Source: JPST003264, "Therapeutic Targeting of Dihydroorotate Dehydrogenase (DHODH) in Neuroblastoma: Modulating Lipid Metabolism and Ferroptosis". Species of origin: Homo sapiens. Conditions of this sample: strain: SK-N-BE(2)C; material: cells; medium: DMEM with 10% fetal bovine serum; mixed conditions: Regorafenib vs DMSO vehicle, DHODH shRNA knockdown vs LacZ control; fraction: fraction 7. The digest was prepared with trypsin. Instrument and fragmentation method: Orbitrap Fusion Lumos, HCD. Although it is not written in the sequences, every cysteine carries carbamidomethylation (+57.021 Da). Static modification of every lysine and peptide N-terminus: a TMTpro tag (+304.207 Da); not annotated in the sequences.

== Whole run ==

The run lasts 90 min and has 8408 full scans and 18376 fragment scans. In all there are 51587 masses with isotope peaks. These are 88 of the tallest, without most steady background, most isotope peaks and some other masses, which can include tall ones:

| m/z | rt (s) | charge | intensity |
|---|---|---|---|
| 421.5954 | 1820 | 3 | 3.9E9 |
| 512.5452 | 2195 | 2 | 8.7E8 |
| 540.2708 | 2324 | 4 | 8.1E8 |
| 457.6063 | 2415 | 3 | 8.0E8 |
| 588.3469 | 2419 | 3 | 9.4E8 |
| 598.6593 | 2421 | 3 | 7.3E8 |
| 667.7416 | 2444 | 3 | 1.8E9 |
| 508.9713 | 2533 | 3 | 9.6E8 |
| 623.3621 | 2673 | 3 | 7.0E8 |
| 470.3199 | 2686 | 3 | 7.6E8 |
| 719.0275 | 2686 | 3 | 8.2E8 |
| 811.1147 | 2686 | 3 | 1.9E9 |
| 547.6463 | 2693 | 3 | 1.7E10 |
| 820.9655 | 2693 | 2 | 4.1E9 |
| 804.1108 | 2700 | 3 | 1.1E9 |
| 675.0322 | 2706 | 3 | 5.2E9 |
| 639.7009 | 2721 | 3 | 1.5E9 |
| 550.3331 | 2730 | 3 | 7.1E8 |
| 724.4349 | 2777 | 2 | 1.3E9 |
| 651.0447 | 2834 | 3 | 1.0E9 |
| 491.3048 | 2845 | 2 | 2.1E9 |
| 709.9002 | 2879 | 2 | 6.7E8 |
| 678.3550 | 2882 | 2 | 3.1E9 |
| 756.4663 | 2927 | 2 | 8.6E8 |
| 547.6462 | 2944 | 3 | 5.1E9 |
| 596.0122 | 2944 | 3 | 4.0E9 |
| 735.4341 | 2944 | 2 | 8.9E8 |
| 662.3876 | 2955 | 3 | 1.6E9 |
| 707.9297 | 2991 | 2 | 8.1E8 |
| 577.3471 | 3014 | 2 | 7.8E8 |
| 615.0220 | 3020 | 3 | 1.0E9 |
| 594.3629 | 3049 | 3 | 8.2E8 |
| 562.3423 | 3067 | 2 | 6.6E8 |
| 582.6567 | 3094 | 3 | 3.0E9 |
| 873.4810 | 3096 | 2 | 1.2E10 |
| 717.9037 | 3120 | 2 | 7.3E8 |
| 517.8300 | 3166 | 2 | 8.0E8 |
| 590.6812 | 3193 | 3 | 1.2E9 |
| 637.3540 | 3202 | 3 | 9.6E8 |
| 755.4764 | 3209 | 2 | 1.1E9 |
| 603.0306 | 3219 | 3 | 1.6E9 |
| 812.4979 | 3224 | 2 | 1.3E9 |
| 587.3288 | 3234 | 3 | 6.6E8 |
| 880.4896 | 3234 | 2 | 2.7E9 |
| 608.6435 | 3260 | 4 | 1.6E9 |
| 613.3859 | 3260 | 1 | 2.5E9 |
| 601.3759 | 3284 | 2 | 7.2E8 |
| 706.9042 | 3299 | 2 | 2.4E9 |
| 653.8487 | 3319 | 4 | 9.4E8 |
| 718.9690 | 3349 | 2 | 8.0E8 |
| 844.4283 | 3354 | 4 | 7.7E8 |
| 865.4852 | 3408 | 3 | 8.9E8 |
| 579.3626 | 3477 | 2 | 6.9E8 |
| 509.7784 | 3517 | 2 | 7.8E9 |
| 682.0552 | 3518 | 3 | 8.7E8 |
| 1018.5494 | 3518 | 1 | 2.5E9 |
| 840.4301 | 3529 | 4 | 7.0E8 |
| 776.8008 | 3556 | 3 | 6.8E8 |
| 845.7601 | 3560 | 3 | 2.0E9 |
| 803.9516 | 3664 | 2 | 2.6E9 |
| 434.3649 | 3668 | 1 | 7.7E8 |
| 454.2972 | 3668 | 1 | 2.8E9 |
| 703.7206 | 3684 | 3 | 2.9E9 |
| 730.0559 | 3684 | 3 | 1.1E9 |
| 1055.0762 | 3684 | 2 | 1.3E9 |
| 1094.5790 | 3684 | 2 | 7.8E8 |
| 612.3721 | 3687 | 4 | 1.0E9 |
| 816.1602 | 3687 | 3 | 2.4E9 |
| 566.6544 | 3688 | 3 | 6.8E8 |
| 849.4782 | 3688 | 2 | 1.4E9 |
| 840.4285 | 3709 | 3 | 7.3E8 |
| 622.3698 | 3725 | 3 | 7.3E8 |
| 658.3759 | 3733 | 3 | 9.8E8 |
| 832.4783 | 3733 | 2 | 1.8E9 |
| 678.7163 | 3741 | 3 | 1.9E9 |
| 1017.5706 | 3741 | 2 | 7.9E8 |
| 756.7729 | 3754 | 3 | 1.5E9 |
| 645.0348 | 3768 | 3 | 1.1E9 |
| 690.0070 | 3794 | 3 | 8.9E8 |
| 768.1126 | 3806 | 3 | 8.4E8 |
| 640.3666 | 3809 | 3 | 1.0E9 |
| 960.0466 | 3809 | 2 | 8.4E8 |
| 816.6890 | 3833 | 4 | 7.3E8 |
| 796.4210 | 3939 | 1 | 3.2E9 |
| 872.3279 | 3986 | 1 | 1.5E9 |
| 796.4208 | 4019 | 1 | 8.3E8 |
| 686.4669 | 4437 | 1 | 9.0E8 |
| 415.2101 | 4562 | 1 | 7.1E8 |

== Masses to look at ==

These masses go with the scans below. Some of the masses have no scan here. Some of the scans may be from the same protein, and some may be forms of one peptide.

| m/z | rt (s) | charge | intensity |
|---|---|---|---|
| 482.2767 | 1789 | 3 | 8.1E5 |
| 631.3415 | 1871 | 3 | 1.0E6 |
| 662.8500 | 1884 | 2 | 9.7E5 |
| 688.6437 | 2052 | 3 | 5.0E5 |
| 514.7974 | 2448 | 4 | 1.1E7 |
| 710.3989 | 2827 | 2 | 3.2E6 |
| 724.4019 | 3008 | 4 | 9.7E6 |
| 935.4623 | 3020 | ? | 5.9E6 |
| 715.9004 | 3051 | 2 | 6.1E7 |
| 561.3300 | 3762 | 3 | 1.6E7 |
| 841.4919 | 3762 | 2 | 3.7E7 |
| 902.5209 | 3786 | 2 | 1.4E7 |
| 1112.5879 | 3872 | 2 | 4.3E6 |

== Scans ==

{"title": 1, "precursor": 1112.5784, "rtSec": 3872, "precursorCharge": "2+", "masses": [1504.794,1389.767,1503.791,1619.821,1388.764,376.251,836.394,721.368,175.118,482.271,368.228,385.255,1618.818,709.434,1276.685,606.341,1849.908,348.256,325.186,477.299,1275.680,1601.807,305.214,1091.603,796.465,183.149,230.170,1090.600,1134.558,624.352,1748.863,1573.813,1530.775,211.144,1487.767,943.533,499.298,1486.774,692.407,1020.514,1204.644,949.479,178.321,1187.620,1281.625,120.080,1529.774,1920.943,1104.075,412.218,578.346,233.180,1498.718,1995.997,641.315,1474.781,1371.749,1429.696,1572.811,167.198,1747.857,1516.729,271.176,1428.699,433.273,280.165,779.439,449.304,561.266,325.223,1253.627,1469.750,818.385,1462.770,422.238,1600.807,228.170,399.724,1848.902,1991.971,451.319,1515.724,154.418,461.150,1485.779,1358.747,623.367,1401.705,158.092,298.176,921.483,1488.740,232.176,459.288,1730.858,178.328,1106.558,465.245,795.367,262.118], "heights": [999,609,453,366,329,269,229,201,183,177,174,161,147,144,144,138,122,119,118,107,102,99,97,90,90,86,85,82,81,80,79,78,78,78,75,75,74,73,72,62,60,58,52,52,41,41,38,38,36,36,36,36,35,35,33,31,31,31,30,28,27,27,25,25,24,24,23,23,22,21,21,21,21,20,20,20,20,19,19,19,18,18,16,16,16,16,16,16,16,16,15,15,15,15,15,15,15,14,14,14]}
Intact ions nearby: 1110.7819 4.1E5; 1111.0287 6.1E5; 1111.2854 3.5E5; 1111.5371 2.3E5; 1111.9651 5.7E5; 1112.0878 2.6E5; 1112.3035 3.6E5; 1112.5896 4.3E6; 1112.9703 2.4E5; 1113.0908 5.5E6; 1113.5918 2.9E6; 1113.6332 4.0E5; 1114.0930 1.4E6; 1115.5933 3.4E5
Interpretation: ATEN[+0.9840]DIANFFSPLNPIR
Match probability: 0.99
Protein: Heterogeneous nuclear ribonucleoprotein H3 (HNRNPH3, P31942)
Assigned peaks:
mz,ion
120.080,F immonium
158.092,y1-NH3
175.118,y1
183.149,int. PL-CO
211.144,int. PL
262.118,int. NF
271.176,y2-NH3
280.165,int. SPL-H2O
298.176,int. SPL
305.214,cleaved tag
325.186,int. PLN
348.256,a1
368.228,y3-NH3
376.251,b1
385.255,y3
412.218,int. SPLN
422.238,int. PLNP
449.304,a2
459.288,b2-H2O
461.150,int. TEN[+0.9840]D
477.299,b2
482.271,y4-NH3
499.298,y4
578.346,a3
606.341,b3
692.407,y6-NH3
709.434,y6
721.368,b4
779.439,y7-NH3
796.465,y7
818.385,b5-H2O
836.394,b5
921.483,a6
943.533,y8
949.479,b6
1020.514,b7
1090.600,y9
1091.603,y9 iso1
1104.075,precursor-NH3 2+
1106.558,a8
1134.558,b8
1187.620,y10-NH3
1204.644,y10
1253.627,a9
1275.680,y11
1276.685,y11 iso1
1281.625,b9
1371.749,y12-NH3
1388.764,y12
1428.699,b10
1429.696,b10 iso1
1485.779,y13-H2O
1486.774,y13-NH3
1487.767,y13-NH3 iso1
1503.791,y13
1515.724,b11
1516.729,b11 iso1
1600.807,y14-H2O
1618.818,y14
1747.857,y15
1848.902,y16

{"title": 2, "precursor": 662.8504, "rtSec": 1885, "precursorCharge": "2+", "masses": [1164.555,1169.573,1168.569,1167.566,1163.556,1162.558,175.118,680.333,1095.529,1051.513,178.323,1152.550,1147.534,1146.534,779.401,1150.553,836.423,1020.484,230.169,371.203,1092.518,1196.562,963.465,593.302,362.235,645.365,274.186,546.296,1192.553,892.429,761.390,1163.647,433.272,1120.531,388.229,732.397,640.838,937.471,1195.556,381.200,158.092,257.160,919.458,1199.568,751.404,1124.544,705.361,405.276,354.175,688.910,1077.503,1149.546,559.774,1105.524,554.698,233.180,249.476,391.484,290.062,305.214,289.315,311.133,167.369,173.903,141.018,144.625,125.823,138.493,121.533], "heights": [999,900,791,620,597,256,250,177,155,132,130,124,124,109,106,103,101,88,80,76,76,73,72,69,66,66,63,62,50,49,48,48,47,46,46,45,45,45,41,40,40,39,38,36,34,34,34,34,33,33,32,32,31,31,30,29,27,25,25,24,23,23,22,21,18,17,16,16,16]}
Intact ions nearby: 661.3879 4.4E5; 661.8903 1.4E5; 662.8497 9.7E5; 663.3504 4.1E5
Interpretation: GACSVGTNVR
Match probability: 0.99
Protein: Tubulin-specific chaperone D (TBCD, Q9BTW9)
Assigned peaks:
mz,ion
158.092,y1-NH3
175.118,y1
257.160,y2-NH3
274.186,y2
305.214,cleaved tag
362.235,b1
371.203,y3-NH3
388.229,y3
405.276,a2
433.272,b2
546.296,y5
593.302,b3
645.365,y6
680.333,b4
732.397,y7
751.404,a5
761.390,b5-H2O
779.401,b5
836.423,b6
892.429,y8
919.458,b7-H2O
937.471,b7
963.465,y9
1051.513,b8

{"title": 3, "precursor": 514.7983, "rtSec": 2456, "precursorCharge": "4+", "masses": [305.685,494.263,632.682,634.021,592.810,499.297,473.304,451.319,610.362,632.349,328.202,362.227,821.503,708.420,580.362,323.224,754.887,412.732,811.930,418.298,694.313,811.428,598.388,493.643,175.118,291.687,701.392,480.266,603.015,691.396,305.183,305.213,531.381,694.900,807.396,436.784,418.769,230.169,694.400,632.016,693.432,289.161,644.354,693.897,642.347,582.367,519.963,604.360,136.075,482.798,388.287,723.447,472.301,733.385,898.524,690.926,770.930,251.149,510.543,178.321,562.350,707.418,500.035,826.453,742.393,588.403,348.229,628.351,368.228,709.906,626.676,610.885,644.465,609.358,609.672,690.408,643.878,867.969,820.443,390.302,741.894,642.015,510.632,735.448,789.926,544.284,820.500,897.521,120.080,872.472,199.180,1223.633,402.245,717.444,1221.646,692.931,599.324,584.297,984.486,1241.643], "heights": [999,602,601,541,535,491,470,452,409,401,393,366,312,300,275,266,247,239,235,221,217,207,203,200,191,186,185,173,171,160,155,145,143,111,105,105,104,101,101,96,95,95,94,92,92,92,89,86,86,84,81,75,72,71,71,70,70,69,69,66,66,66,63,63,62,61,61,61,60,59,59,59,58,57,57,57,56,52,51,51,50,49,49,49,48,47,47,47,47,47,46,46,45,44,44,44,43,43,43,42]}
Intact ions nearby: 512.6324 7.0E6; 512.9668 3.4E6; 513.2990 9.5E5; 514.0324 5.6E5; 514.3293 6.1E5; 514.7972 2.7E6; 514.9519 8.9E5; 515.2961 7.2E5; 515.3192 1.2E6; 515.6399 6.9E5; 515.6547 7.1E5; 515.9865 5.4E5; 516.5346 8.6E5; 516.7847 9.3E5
Interpretation: LLGQRPGPYDRPIGGR
Match probability: 0.99
Protein: Heterogeneous nuclear ribonucleoprotein H3 (HNRNPH3, P31942)
Assigned peaks:
mz,ion
136.075,Y immonium
175.118,y1
289.161,y3
305.213,cleaved tag
328.202,y6 2+
390.302,a1
402.245,y4
418.298,b1
436.784,b5 2+
499.297,y5
510.543,precursor-NH3 4+
519.963,b11 3+
531.381,b2
544.284,y10 2+
562.350,b8 2+
584.297,y11-NH3 2+
588.403,b3
592.810,y11 2+
643.878,b9 2+
701.392,b10 2+
754.887,y14-NH3 2+
770.930,b11-NH3 2+
811.428,y15-NH3 2+
811.930,y15-NH3 2+ iso1
Further peaks fit a co-eluting peptide: ELGIQVHSVTR (3+, m/z 514.97): y5 599.324, b3 604.360, b4 717.444, y7 826.453

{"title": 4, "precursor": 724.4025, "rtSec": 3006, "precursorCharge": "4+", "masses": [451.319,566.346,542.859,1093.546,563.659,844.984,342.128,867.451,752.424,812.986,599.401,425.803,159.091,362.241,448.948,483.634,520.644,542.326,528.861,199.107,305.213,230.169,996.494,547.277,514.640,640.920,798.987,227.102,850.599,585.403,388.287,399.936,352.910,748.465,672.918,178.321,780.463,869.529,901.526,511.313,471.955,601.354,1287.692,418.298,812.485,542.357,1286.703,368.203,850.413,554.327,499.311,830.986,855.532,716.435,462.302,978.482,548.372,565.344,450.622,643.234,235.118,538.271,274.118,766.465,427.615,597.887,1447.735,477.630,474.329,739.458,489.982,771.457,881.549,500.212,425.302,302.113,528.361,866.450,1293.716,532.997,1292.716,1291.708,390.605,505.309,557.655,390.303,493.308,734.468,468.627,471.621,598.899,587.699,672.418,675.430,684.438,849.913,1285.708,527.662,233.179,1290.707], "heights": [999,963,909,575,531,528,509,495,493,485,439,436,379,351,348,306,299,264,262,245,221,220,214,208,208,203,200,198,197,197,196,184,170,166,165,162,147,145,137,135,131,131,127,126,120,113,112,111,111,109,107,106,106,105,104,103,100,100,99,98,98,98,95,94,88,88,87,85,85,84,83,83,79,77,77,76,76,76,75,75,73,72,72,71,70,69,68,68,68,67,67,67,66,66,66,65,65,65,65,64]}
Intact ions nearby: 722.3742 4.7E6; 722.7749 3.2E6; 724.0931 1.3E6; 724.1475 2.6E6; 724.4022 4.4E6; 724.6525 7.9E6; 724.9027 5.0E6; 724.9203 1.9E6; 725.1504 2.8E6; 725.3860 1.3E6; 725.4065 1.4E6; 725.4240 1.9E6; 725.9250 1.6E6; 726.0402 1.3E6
Interpretation: IKPHLM[+15.9949]SQELPEDWDK
Match probability: 0.99
Protein: Protein disulfide-isomerase (P4HB, P07237)
Assigned peaks:
mz,ion
159.091,W immonium
199.107,int. PE-CO
227.102,int. PE
235.118,int. PH
274.118,int. DW-CO
302.113,int. DW
305.213,cleaved tag
342.128,int. PED
362.241,b4 3+
368.203,y3-NH3 2+
390.303,a1
399.936,b5 3+
418.298,b1
425.803,b2 2+
448.948,b6 3+
451.319,y1
474.329,b3 2+
520.644,b8 3+
538.271,y6-H2O 2+
542.859,b4 2+
547.277,y6 2+
563.659,b9 3+
566.346,y2
599.401,b5 2+
601.354,b10 3+
643.234,int. PEDWD
672.918,b6 2+
716.435,b7 2+
752.424,y3
771.457,b8-H2O 2+
780.463,b8 2+
844.984,b9 2+
850.599,b2
867.451,y4
901.526,b10 2+
978.482,y5-H2O
996.494,y5
1093.546,y6

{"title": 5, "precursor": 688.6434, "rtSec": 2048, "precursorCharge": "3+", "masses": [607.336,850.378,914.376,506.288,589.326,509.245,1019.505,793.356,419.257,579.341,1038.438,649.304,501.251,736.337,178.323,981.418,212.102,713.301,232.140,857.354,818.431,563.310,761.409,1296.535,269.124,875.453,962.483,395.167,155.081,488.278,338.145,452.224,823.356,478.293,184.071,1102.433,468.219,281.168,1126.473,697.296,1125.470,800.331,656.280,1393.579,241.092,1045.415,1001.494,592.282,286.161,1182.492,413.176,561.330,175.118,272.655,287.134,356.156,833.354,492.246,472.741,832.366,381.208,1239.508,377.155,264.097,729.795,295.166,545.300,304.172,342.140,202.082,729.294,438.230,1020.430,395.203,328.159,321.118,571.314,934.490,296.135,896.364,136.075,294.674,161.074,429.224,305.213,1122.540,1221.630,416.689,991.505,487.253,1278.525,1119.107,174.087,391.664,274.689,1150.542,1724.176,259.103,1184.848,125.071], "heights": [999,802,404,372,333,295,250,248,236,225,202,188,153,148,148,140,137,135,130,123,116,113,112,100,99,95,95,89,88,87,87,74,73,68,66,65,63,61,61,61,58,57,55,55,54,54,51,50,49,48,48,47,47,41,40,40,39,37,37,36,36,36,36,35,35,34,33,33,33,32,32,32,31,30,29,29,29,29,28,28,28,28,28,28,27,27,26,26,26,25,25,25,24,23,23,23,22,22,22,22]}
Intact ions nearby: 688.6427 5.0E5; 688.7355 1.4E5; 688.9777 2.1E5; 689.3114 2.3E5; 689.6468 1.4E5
Interpretation: NSTPGGGSGMGGSGM[+15.9949]GGYGR
Match probability: 0.99
Protein: Heterogeneous nuclear ribonucleoprotein H3 (HNRNPH3, P31942)
Assigned peaks:
mz,ion
136.075,Y immonium
155.081,int. PG
175.118,y1
184.071,int. GGS-H2O
202.082,int. GGS
212.102,int. PGG
232.140,y2
259.103,int. GGGS
269.124,int. PGGG
305.213,cleaved tag
356.156,int. PGGGS
391.664,y8-H2O 2+
395.203,y3
413.176,int. PGGGSG
419.257,b1
452.224,y4
478.293,a2
488.278,b2-H2O
506.288,b2
509.245,y5
579.341,a3
589.326,b3-H2O
592.282,y6-CH4SO
607.336,b3
649.304,y7-CH4SO
656.280,y6
697.296,y17-CH4SO 2+
713.301,y7
729.294,y17 2+
729.795,y17 2+ iso1
736.337,y8-CH4SO
761.409,b5
793.356,y9-CH4SO
800.331,y8
818.431,b6
850.378,y10-CH4SO
857.354,y9
875.453,b7
896.364,y10-H2O
914.376,y10
934.490,a8
962.483,b8
981.418,y11-CH4SO
991.505,a9
1001.494,b9-H2O
1019.505,b9
1038.438,y12-CH4SO
1045.415,y11
1102.433,y12
1125.470,y13-CH4SO
1126.473,y13-CH4SO iso1
1150.542,b10
1182.492,y14-CH4SO
1239.508,y15-CH4SO
1296.535,y16-CH4SO
1393.579,y17-CH4SO

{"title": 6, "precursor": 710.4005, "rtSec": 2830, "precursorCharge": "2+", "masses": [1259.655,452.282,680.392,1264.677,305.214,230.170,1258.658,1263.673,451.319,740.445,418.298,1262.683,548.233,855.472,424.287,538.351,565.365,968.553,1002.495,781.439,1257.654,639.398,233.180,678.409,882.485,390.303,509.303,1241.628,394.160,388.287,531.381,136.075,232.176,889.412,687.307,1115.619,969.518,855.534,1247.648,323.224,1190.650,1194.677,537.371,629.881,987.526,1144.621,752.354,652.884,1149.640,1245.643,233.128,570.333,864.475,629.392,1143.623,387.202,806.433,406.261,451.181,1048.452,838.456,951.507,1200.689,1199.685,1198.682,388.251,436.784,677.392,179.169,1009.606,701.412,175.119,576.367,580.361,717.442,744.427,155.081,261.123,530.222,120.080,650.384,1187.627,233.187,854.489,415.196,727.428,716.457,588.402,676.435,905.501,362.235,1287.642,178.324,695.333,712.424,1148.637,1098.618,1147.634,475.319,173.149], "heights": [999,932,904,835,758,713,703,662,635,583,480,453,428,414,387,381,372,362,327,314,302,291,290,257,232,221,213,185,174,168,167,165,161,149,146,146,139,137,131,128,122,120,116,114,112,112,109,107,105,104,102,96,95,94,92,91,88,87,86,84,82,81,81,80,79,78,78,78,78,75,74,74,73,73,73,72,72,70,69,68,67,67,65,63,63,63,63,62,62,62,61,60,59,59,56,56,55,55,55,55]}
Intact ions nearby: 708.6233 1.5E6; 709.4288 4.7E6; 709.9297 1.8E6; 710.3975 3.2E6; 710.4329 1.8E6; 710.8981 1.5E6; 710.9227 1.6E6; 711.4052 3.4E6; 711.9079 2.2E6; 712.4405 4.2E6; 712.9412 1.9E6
Relative to scan 3, this peptide measures about 636.38 Da lighter. Shared peaks include scan 3's b1, b2, b3 and b5 2+.
Interpretation: LLGQRPGPYD
Match probability: 0.85
Protein: Heterogeneous nuclear ribonucleoprotein H3 (HNRNPH3, P31942)
Assigned peaks:
mz,ion
136.075,Y immonium
305.214,cleaved tag
390.303,a1
394.160,y3
418.298,b1
436.784,b5 2+
451.181,y4
530.222,y5-H2O
531.381,b2
548.233,y5
588.402,b3
687.307,y6-NH3
716.457,b4
855.534,b5-NH3
889.412,y8
1002.495,y9
1009.606,b7-NH3

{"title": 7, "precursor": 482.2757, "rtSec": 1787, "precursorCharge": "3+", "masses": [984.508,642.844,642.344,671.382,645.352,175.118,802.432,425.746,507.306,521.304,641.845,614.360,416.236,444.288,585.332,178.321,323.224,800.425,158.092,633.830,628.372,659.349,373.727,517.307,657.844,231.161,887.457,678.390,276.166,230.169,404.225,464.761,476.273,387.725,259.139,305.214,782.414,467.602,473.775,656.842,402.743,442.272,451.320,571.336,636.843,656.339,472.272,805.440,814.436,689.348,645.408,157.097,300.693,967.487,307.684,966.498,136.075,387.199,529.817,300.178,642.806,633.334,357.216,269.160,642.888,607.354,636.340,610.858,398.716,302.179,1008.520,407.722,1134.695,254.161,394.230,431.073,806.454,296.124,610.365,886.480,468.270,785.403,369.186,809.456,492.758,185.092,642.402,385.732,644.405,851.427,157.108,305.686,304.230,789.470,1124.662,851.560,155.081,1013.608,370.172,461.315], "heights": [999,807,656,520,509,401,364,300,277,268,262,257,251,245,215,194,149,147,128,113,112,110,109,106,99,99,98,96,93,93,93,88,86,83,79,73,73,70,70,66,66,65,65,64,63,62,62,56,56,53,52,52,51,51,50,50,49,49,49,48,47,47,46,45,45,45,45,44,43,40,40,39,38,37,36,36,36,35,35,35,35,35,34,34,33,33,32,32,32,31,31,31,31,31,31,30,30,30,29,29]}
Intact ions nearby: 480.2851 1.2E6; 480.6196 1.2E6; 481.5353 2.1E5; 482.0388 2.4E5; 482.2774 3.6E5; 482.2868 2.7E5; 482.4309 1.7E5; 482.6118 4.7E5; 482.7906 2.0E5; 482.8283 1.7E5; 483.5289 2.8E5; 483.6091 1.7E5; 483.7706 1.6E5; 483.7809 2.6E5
Interpretation: RPSEGPLQTR
Match probability: 0.99
Protein: Clathrin heavy chain 1 (CLTC, Q00610)
Assigned peaks:
mz,ion
155.081,int. GP
157.097,int. PS-CO
157.108,y1-H2O
158.092,y1-NH3
175.118,y1
185.092,int. PS
231.161,b1 2+
259.139,y2-NH3
276.166,y2
305.214,cleaved tag
307.684,y5 2+
387.199,y3-NH3
387.725,b4 2+
404.225,y3
407.722,b5-NH3 2+
416.236,b5 2+
461.315,b1
464.761,b6 2+
476.273,precursor-H2O 3+
492.758,y9 2+
517.307,y4
521.304,b7 2+
585.332,b8 2+
614.360,y5
628.372,b3-NH3
671.382,y6
782.414,y7-H2O
800.425,y7
814.436,b5-NH3
887.457,y8
966.498,y9-H2O
967.487,y9-NH3
984.508,y9

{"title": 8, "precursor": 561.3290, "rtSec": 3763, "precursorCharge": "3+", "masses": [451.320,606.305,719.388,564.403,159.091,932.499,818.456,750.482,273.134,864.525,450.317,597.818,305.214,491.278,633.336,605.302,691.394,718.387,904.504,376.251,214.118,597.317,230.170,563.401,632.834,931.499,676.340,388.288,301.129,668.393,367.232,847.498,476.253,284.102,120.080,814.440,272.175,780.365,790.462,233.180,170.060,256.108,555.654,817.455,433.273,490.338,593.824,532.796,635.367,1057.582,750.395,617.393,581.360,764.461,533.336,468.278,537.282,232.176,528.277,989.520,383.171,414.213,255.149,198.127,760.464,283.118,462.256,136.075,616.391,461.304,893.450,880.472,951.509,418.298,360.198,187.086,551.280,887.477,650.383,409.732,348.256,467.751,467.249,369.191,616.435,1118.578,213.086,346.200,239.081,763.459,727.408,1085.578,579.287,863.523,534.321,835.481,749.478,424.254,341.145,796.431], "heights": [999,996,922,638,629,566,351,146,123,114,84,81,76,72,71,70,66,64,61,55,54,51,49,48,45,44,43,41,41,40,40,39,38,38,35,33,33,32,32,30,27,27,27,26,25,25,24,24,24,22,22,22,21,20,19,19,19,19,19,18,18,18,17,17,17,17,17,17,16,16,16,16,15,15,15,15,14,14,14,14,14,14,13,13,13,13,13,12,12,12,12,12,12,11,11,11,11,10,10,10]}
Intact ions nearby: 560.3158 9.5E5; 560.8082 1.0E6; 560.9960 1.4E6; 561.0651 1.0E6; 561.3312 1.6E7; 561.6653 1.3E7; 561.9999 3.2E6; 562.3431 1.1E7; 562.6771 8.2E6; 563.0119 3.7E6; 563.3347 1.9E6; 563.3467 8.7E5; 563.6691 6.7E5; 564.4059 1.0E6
Interpretation: ADDIVNWLK
Match probability: 0.99
Protein: Protein disulfide-isomerase (P4HB, P07237)
Assigned peaks:
mz,ion
159.091,W immonium
214.118,int. VN
273.134,int. NW-CO
301.129,int. NW
305.214,cleaved tag
348.256,a1
367.232,y3-NH3 2+
376.251,b1
414.213,int. NWL
424.254,y4-NH3 2+
451.320,y1
491.278,b2
555.654,precursor-NH3 3+
564.403,y2
606.305,b3
691.394,a4
719.388,b4
750.482,y3
790.462,a5
818.456,b5
847.498,y4-NH3
864.525,y4
904.504,a6
932.499,b6
1118.578,b7

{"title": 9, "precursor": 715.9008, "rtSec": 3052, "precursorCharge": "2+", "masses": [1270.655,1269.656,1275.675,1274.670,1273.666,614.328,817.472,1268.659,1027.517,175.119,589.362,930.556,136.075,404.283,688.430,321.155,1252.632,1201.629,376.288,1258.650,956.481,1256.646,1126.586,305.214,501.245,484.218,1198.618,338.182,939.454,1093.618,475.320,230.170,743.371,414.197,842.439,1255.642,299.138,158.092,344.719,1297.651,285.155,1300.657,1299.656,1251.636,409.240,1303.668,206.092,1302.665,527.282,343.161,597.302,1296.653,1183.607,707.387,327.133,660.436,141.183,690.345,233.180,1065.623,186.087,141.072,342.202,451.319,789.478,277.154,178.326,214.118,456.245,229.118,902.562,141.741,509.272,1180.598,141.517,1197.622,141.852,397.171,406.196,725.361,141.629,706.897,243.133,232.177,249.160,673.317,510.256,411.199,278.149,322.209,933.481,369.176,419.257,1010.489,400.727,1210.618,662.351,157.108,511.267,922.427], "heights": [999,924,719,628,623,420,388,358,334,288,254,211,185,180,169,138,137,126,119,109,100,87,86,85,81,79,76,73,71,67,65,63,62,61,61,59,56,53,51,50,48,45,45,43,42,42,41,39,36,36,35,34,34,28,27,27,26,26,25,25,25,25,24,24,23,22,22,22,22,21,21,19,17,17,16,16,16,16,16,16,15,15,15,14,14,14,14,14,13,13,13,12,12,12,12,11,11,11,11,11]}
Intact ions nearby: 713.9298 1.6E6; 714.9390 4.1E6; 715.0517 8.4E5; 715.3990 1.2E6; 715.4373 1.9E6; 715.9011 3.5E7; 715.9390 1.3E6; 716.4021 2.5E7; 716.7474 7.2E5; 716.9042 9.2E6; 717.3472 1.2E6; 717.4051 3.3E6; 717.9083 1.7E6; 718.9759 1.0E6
Interpretation: VANVELYYR
Match probability: 0.99
Protein: Clathrin heavy chain 1 (CLTC, Q00610)
Assigned peaks:
mz,ion
136.075,Y immonium
157.108,y1-H2O
158.092,y1-NH3
175.119,y1
285.155,int. ANV
305.214,cleaved tag
321.155,y2-NH3
338.182,y2
342.202,int. VEL
343.161,int. NVE
376.288,a1
404.283,b1
406.196,int. ELY
414.197,int. ANVE
456.245,int. NVEL
475.320,b2
484.218,y3-NH3
501.245,y3
589.362,b3
597.302,y4-NH3
614.328,y4
660.436,a4
688.430,b4
706.897,precursor-H2O 2+
707.387,precursor-NH3 2+
725.361,y5-H2O
743.371,y5
789.478,a5
817.472,b5
842.439,y6
902.562,a6
930.556,b6
939.454,y7-NH3
956.481,y7
1010.489,y8-NH3
1027.517,y8
1065.623,a7
1093.618,b7

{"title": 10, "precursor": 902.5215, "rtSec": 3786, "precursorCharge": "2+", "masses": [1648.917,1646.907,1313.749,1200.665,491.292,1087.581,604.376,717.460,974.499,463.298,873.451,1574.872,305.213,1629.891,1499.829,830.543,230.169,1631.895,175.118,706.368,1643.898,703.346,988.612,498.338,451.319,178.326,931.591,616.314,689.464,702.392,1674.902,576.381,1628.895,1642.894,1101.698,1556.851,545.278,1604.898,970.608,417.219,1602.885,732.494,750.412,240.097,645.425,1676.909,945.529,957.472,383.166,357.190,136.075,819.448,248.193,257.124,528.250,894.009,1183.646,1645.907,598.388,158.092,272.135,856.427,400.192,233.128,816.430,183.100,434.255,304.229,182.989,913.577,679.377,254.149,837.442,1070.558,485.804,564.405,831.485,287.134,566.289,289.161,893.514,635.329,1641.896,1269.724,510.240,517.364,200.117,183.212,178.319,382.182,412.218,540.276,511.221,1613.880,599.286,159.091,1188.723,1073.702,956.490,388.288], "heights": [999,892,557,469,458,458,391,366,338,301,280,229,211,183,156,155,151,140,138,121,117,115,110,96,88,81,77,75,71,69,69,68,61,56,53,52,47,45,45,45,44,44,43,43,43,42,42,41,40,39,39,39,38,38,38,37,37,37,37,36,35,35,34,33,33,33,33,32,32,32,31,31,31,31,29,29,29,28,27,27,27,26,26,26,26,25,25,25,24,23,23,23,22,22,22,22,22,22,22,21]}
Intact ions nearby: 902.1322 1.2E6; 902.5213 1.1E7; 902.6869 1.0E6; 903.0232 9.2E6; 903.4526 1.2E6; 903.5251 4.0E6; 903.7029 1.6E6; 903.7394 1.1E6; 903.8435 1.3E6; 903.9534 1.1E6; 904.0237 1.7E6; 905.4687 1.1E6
Interpretation: WLLLTGISAQQNR
Match probability: 0.99
Protein: Clathrin heavy chain 1 (CLTC, Q00610)
Assigned peaks:
mz,ion
158.092,y1-NH3
159.091,W immonium
175.118,y1
257.124,int. QQ
272.135,y2-NH3
287.134,int. SAQ
289.161,y2
305.213,cleaved tag
400.192,y3-NH3
417.219,y3
463.298,a1
491.292,b1
528.250,y4-NH3
545.278,y4
576.381,a2
599.286,y5-NH3
604.376,b2
616.314,y5
689.464,a3
703.346,y6
717.460,b3
816.430,y7
830.543,b4
856.427,y8-NH3
873.451,y8
893.514,precursor-H2O 2+
894.009,precursor-NH3 2+
913.577,b5-H2O
931.591,b5
956.490,y9-H2O
957.472,y9-NH3
970.608,b6-H2O
974.499,y9
988.612,b6
1070.558,y10-NH3
1073.702,a7
1087.581,y10
1101.698,b7
1183.646,y11-NH3
1188.723,b8
1200.665,y11
1313.749,y12

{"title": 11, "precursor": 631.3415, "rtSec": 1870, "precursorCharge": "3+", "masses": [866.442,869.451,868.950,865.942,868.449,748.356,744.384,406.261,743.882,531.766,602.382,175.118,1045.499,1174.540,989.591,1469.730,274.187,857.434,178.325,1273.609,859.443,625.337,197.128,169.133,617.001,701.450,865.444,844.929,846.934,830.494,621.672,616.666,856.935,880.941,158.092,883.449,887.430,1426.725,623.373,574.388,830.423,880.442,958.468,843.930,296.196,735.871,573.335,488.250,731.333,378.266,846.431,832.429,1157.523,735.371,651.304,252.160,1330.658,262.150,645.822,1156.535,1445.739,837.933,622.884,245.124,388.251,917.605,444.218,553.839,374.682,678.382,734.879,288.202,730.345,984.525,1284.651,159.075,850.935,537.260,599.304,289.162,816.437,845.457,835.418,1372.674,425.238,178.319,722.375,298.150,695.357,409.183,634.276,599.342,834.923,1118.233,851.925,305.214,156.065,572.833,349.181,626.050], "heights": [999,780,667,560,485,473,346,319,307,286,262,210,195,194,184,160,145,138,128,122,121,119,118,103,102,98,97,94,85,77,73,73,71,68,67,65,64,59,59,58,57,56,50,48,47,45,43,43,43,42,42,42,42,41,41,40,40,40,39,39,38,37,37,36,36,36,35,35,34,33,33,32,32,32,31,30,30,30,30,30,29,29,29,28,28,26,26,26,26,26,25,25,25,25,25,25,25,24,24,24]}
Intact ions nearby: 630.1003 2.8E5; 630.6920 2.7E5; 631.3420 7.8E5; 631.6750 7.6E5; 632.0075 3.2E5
Interpretation: TPVVESARPNSTSSR
Match probability: 0.99
Protein: Autism susceptibility gene 2 protein (AUTS2, Q8WXX7)
Assigned peaks:
mz,ion
158.092,y1-NH3
175.118,y1
245.124,y2-NH3
262.150,y2
296.196,int. PVV
305.214,cleaved tag
349.181,y3
374.682,y7 2+
378.266,a1
406.261,b1
425.238,int. PVVE
444.218,y8-NH3 2+
488.250,y9 2+
531.766,y10 2+
537.260,y5
572.833,b8 2+
574.388,a3
602.382,b3
625.337,precursor-H2O 3+
634.276,y6-NH3
645.822,y12 2+
651.304,y6
678.382,b10 2+
695.357,y13 2+
701.450,b4
730.345,y7-H2O
731.333,y7-NH3
734.879,y14-H2O 2+
735.371,y14-NH3 2+
735.871,y14-NH3 2+ iso1
743.882,y14 2+
744.384,y14 2+ iso1
748.356,y7
830.494,b5
850.935,b14-NH3 2+
887.430,y8-NH3
958.468,y9-NH3
1045.499,y10-NH3
1174.540,y11-NH3
1273.609,y12-NH3
1372.674,y13-NH3
1469.730,y14-NH3

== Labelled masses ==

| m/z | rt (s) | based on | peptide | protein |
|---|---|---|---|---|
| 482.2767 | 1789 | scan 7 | RPSEGPLQTR | CLTC |
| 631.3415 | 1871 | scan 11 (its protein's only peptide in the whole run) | TPVVESARPNSTSSR | AUTS2 (rests on one peptide) |
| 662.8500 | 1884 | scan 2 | GACSVGTNVR | TBCD |
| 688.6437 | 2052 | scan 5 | NSTPGGGSGMGGSGM[+15.9949]GGYGR | HNRNPH3 |
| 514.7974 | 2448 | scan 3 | LLGQRPGPYDRPIGGR | HNRNPH3 |
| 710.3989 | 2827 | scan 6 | LLGQRPGPYD | HNRNPH3 |
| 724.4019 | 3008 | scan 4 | IKPHLM[+15.9949]SQELPEDWDK | P4HB |
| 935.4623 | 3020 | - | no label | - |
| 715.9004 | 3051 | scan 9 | VANVELYYR | CLTC |
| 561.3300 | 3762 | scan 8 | ADDIVNWLK | P4HB |
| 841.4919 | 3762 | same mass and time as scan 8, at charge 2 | ADDIVNWLK | P4HB |
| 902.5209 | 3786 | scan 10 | WLLLTGISAQQNR | CLTC |
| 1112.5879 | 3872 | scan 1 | ATEN[+0.9840]DIANFFSPLNPIR | HNRNPH3 |

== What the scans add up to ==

- Scans 1, 3, 5 and 6: 4 peptides of Heterogeneous nuclear ribonucleoprotein H3 (HNRNPH3, P31942). These scans cover residues 106-121, 206-222 and 268-287 of its 346 residues.
- Scans 4 and 8: 2 peptides of Protein disulfide-isomerase (P4HB, P07237). These scans cover residues 122-130 and 351-366 of its 508 residues.
- Scans 7, 9 and 10: 3 peptides of Clathrin heavy chain 1 (CLTC, Q00610). These scans cover residues 164-176, 574-583 and 1398-1406 of its 1675 residues.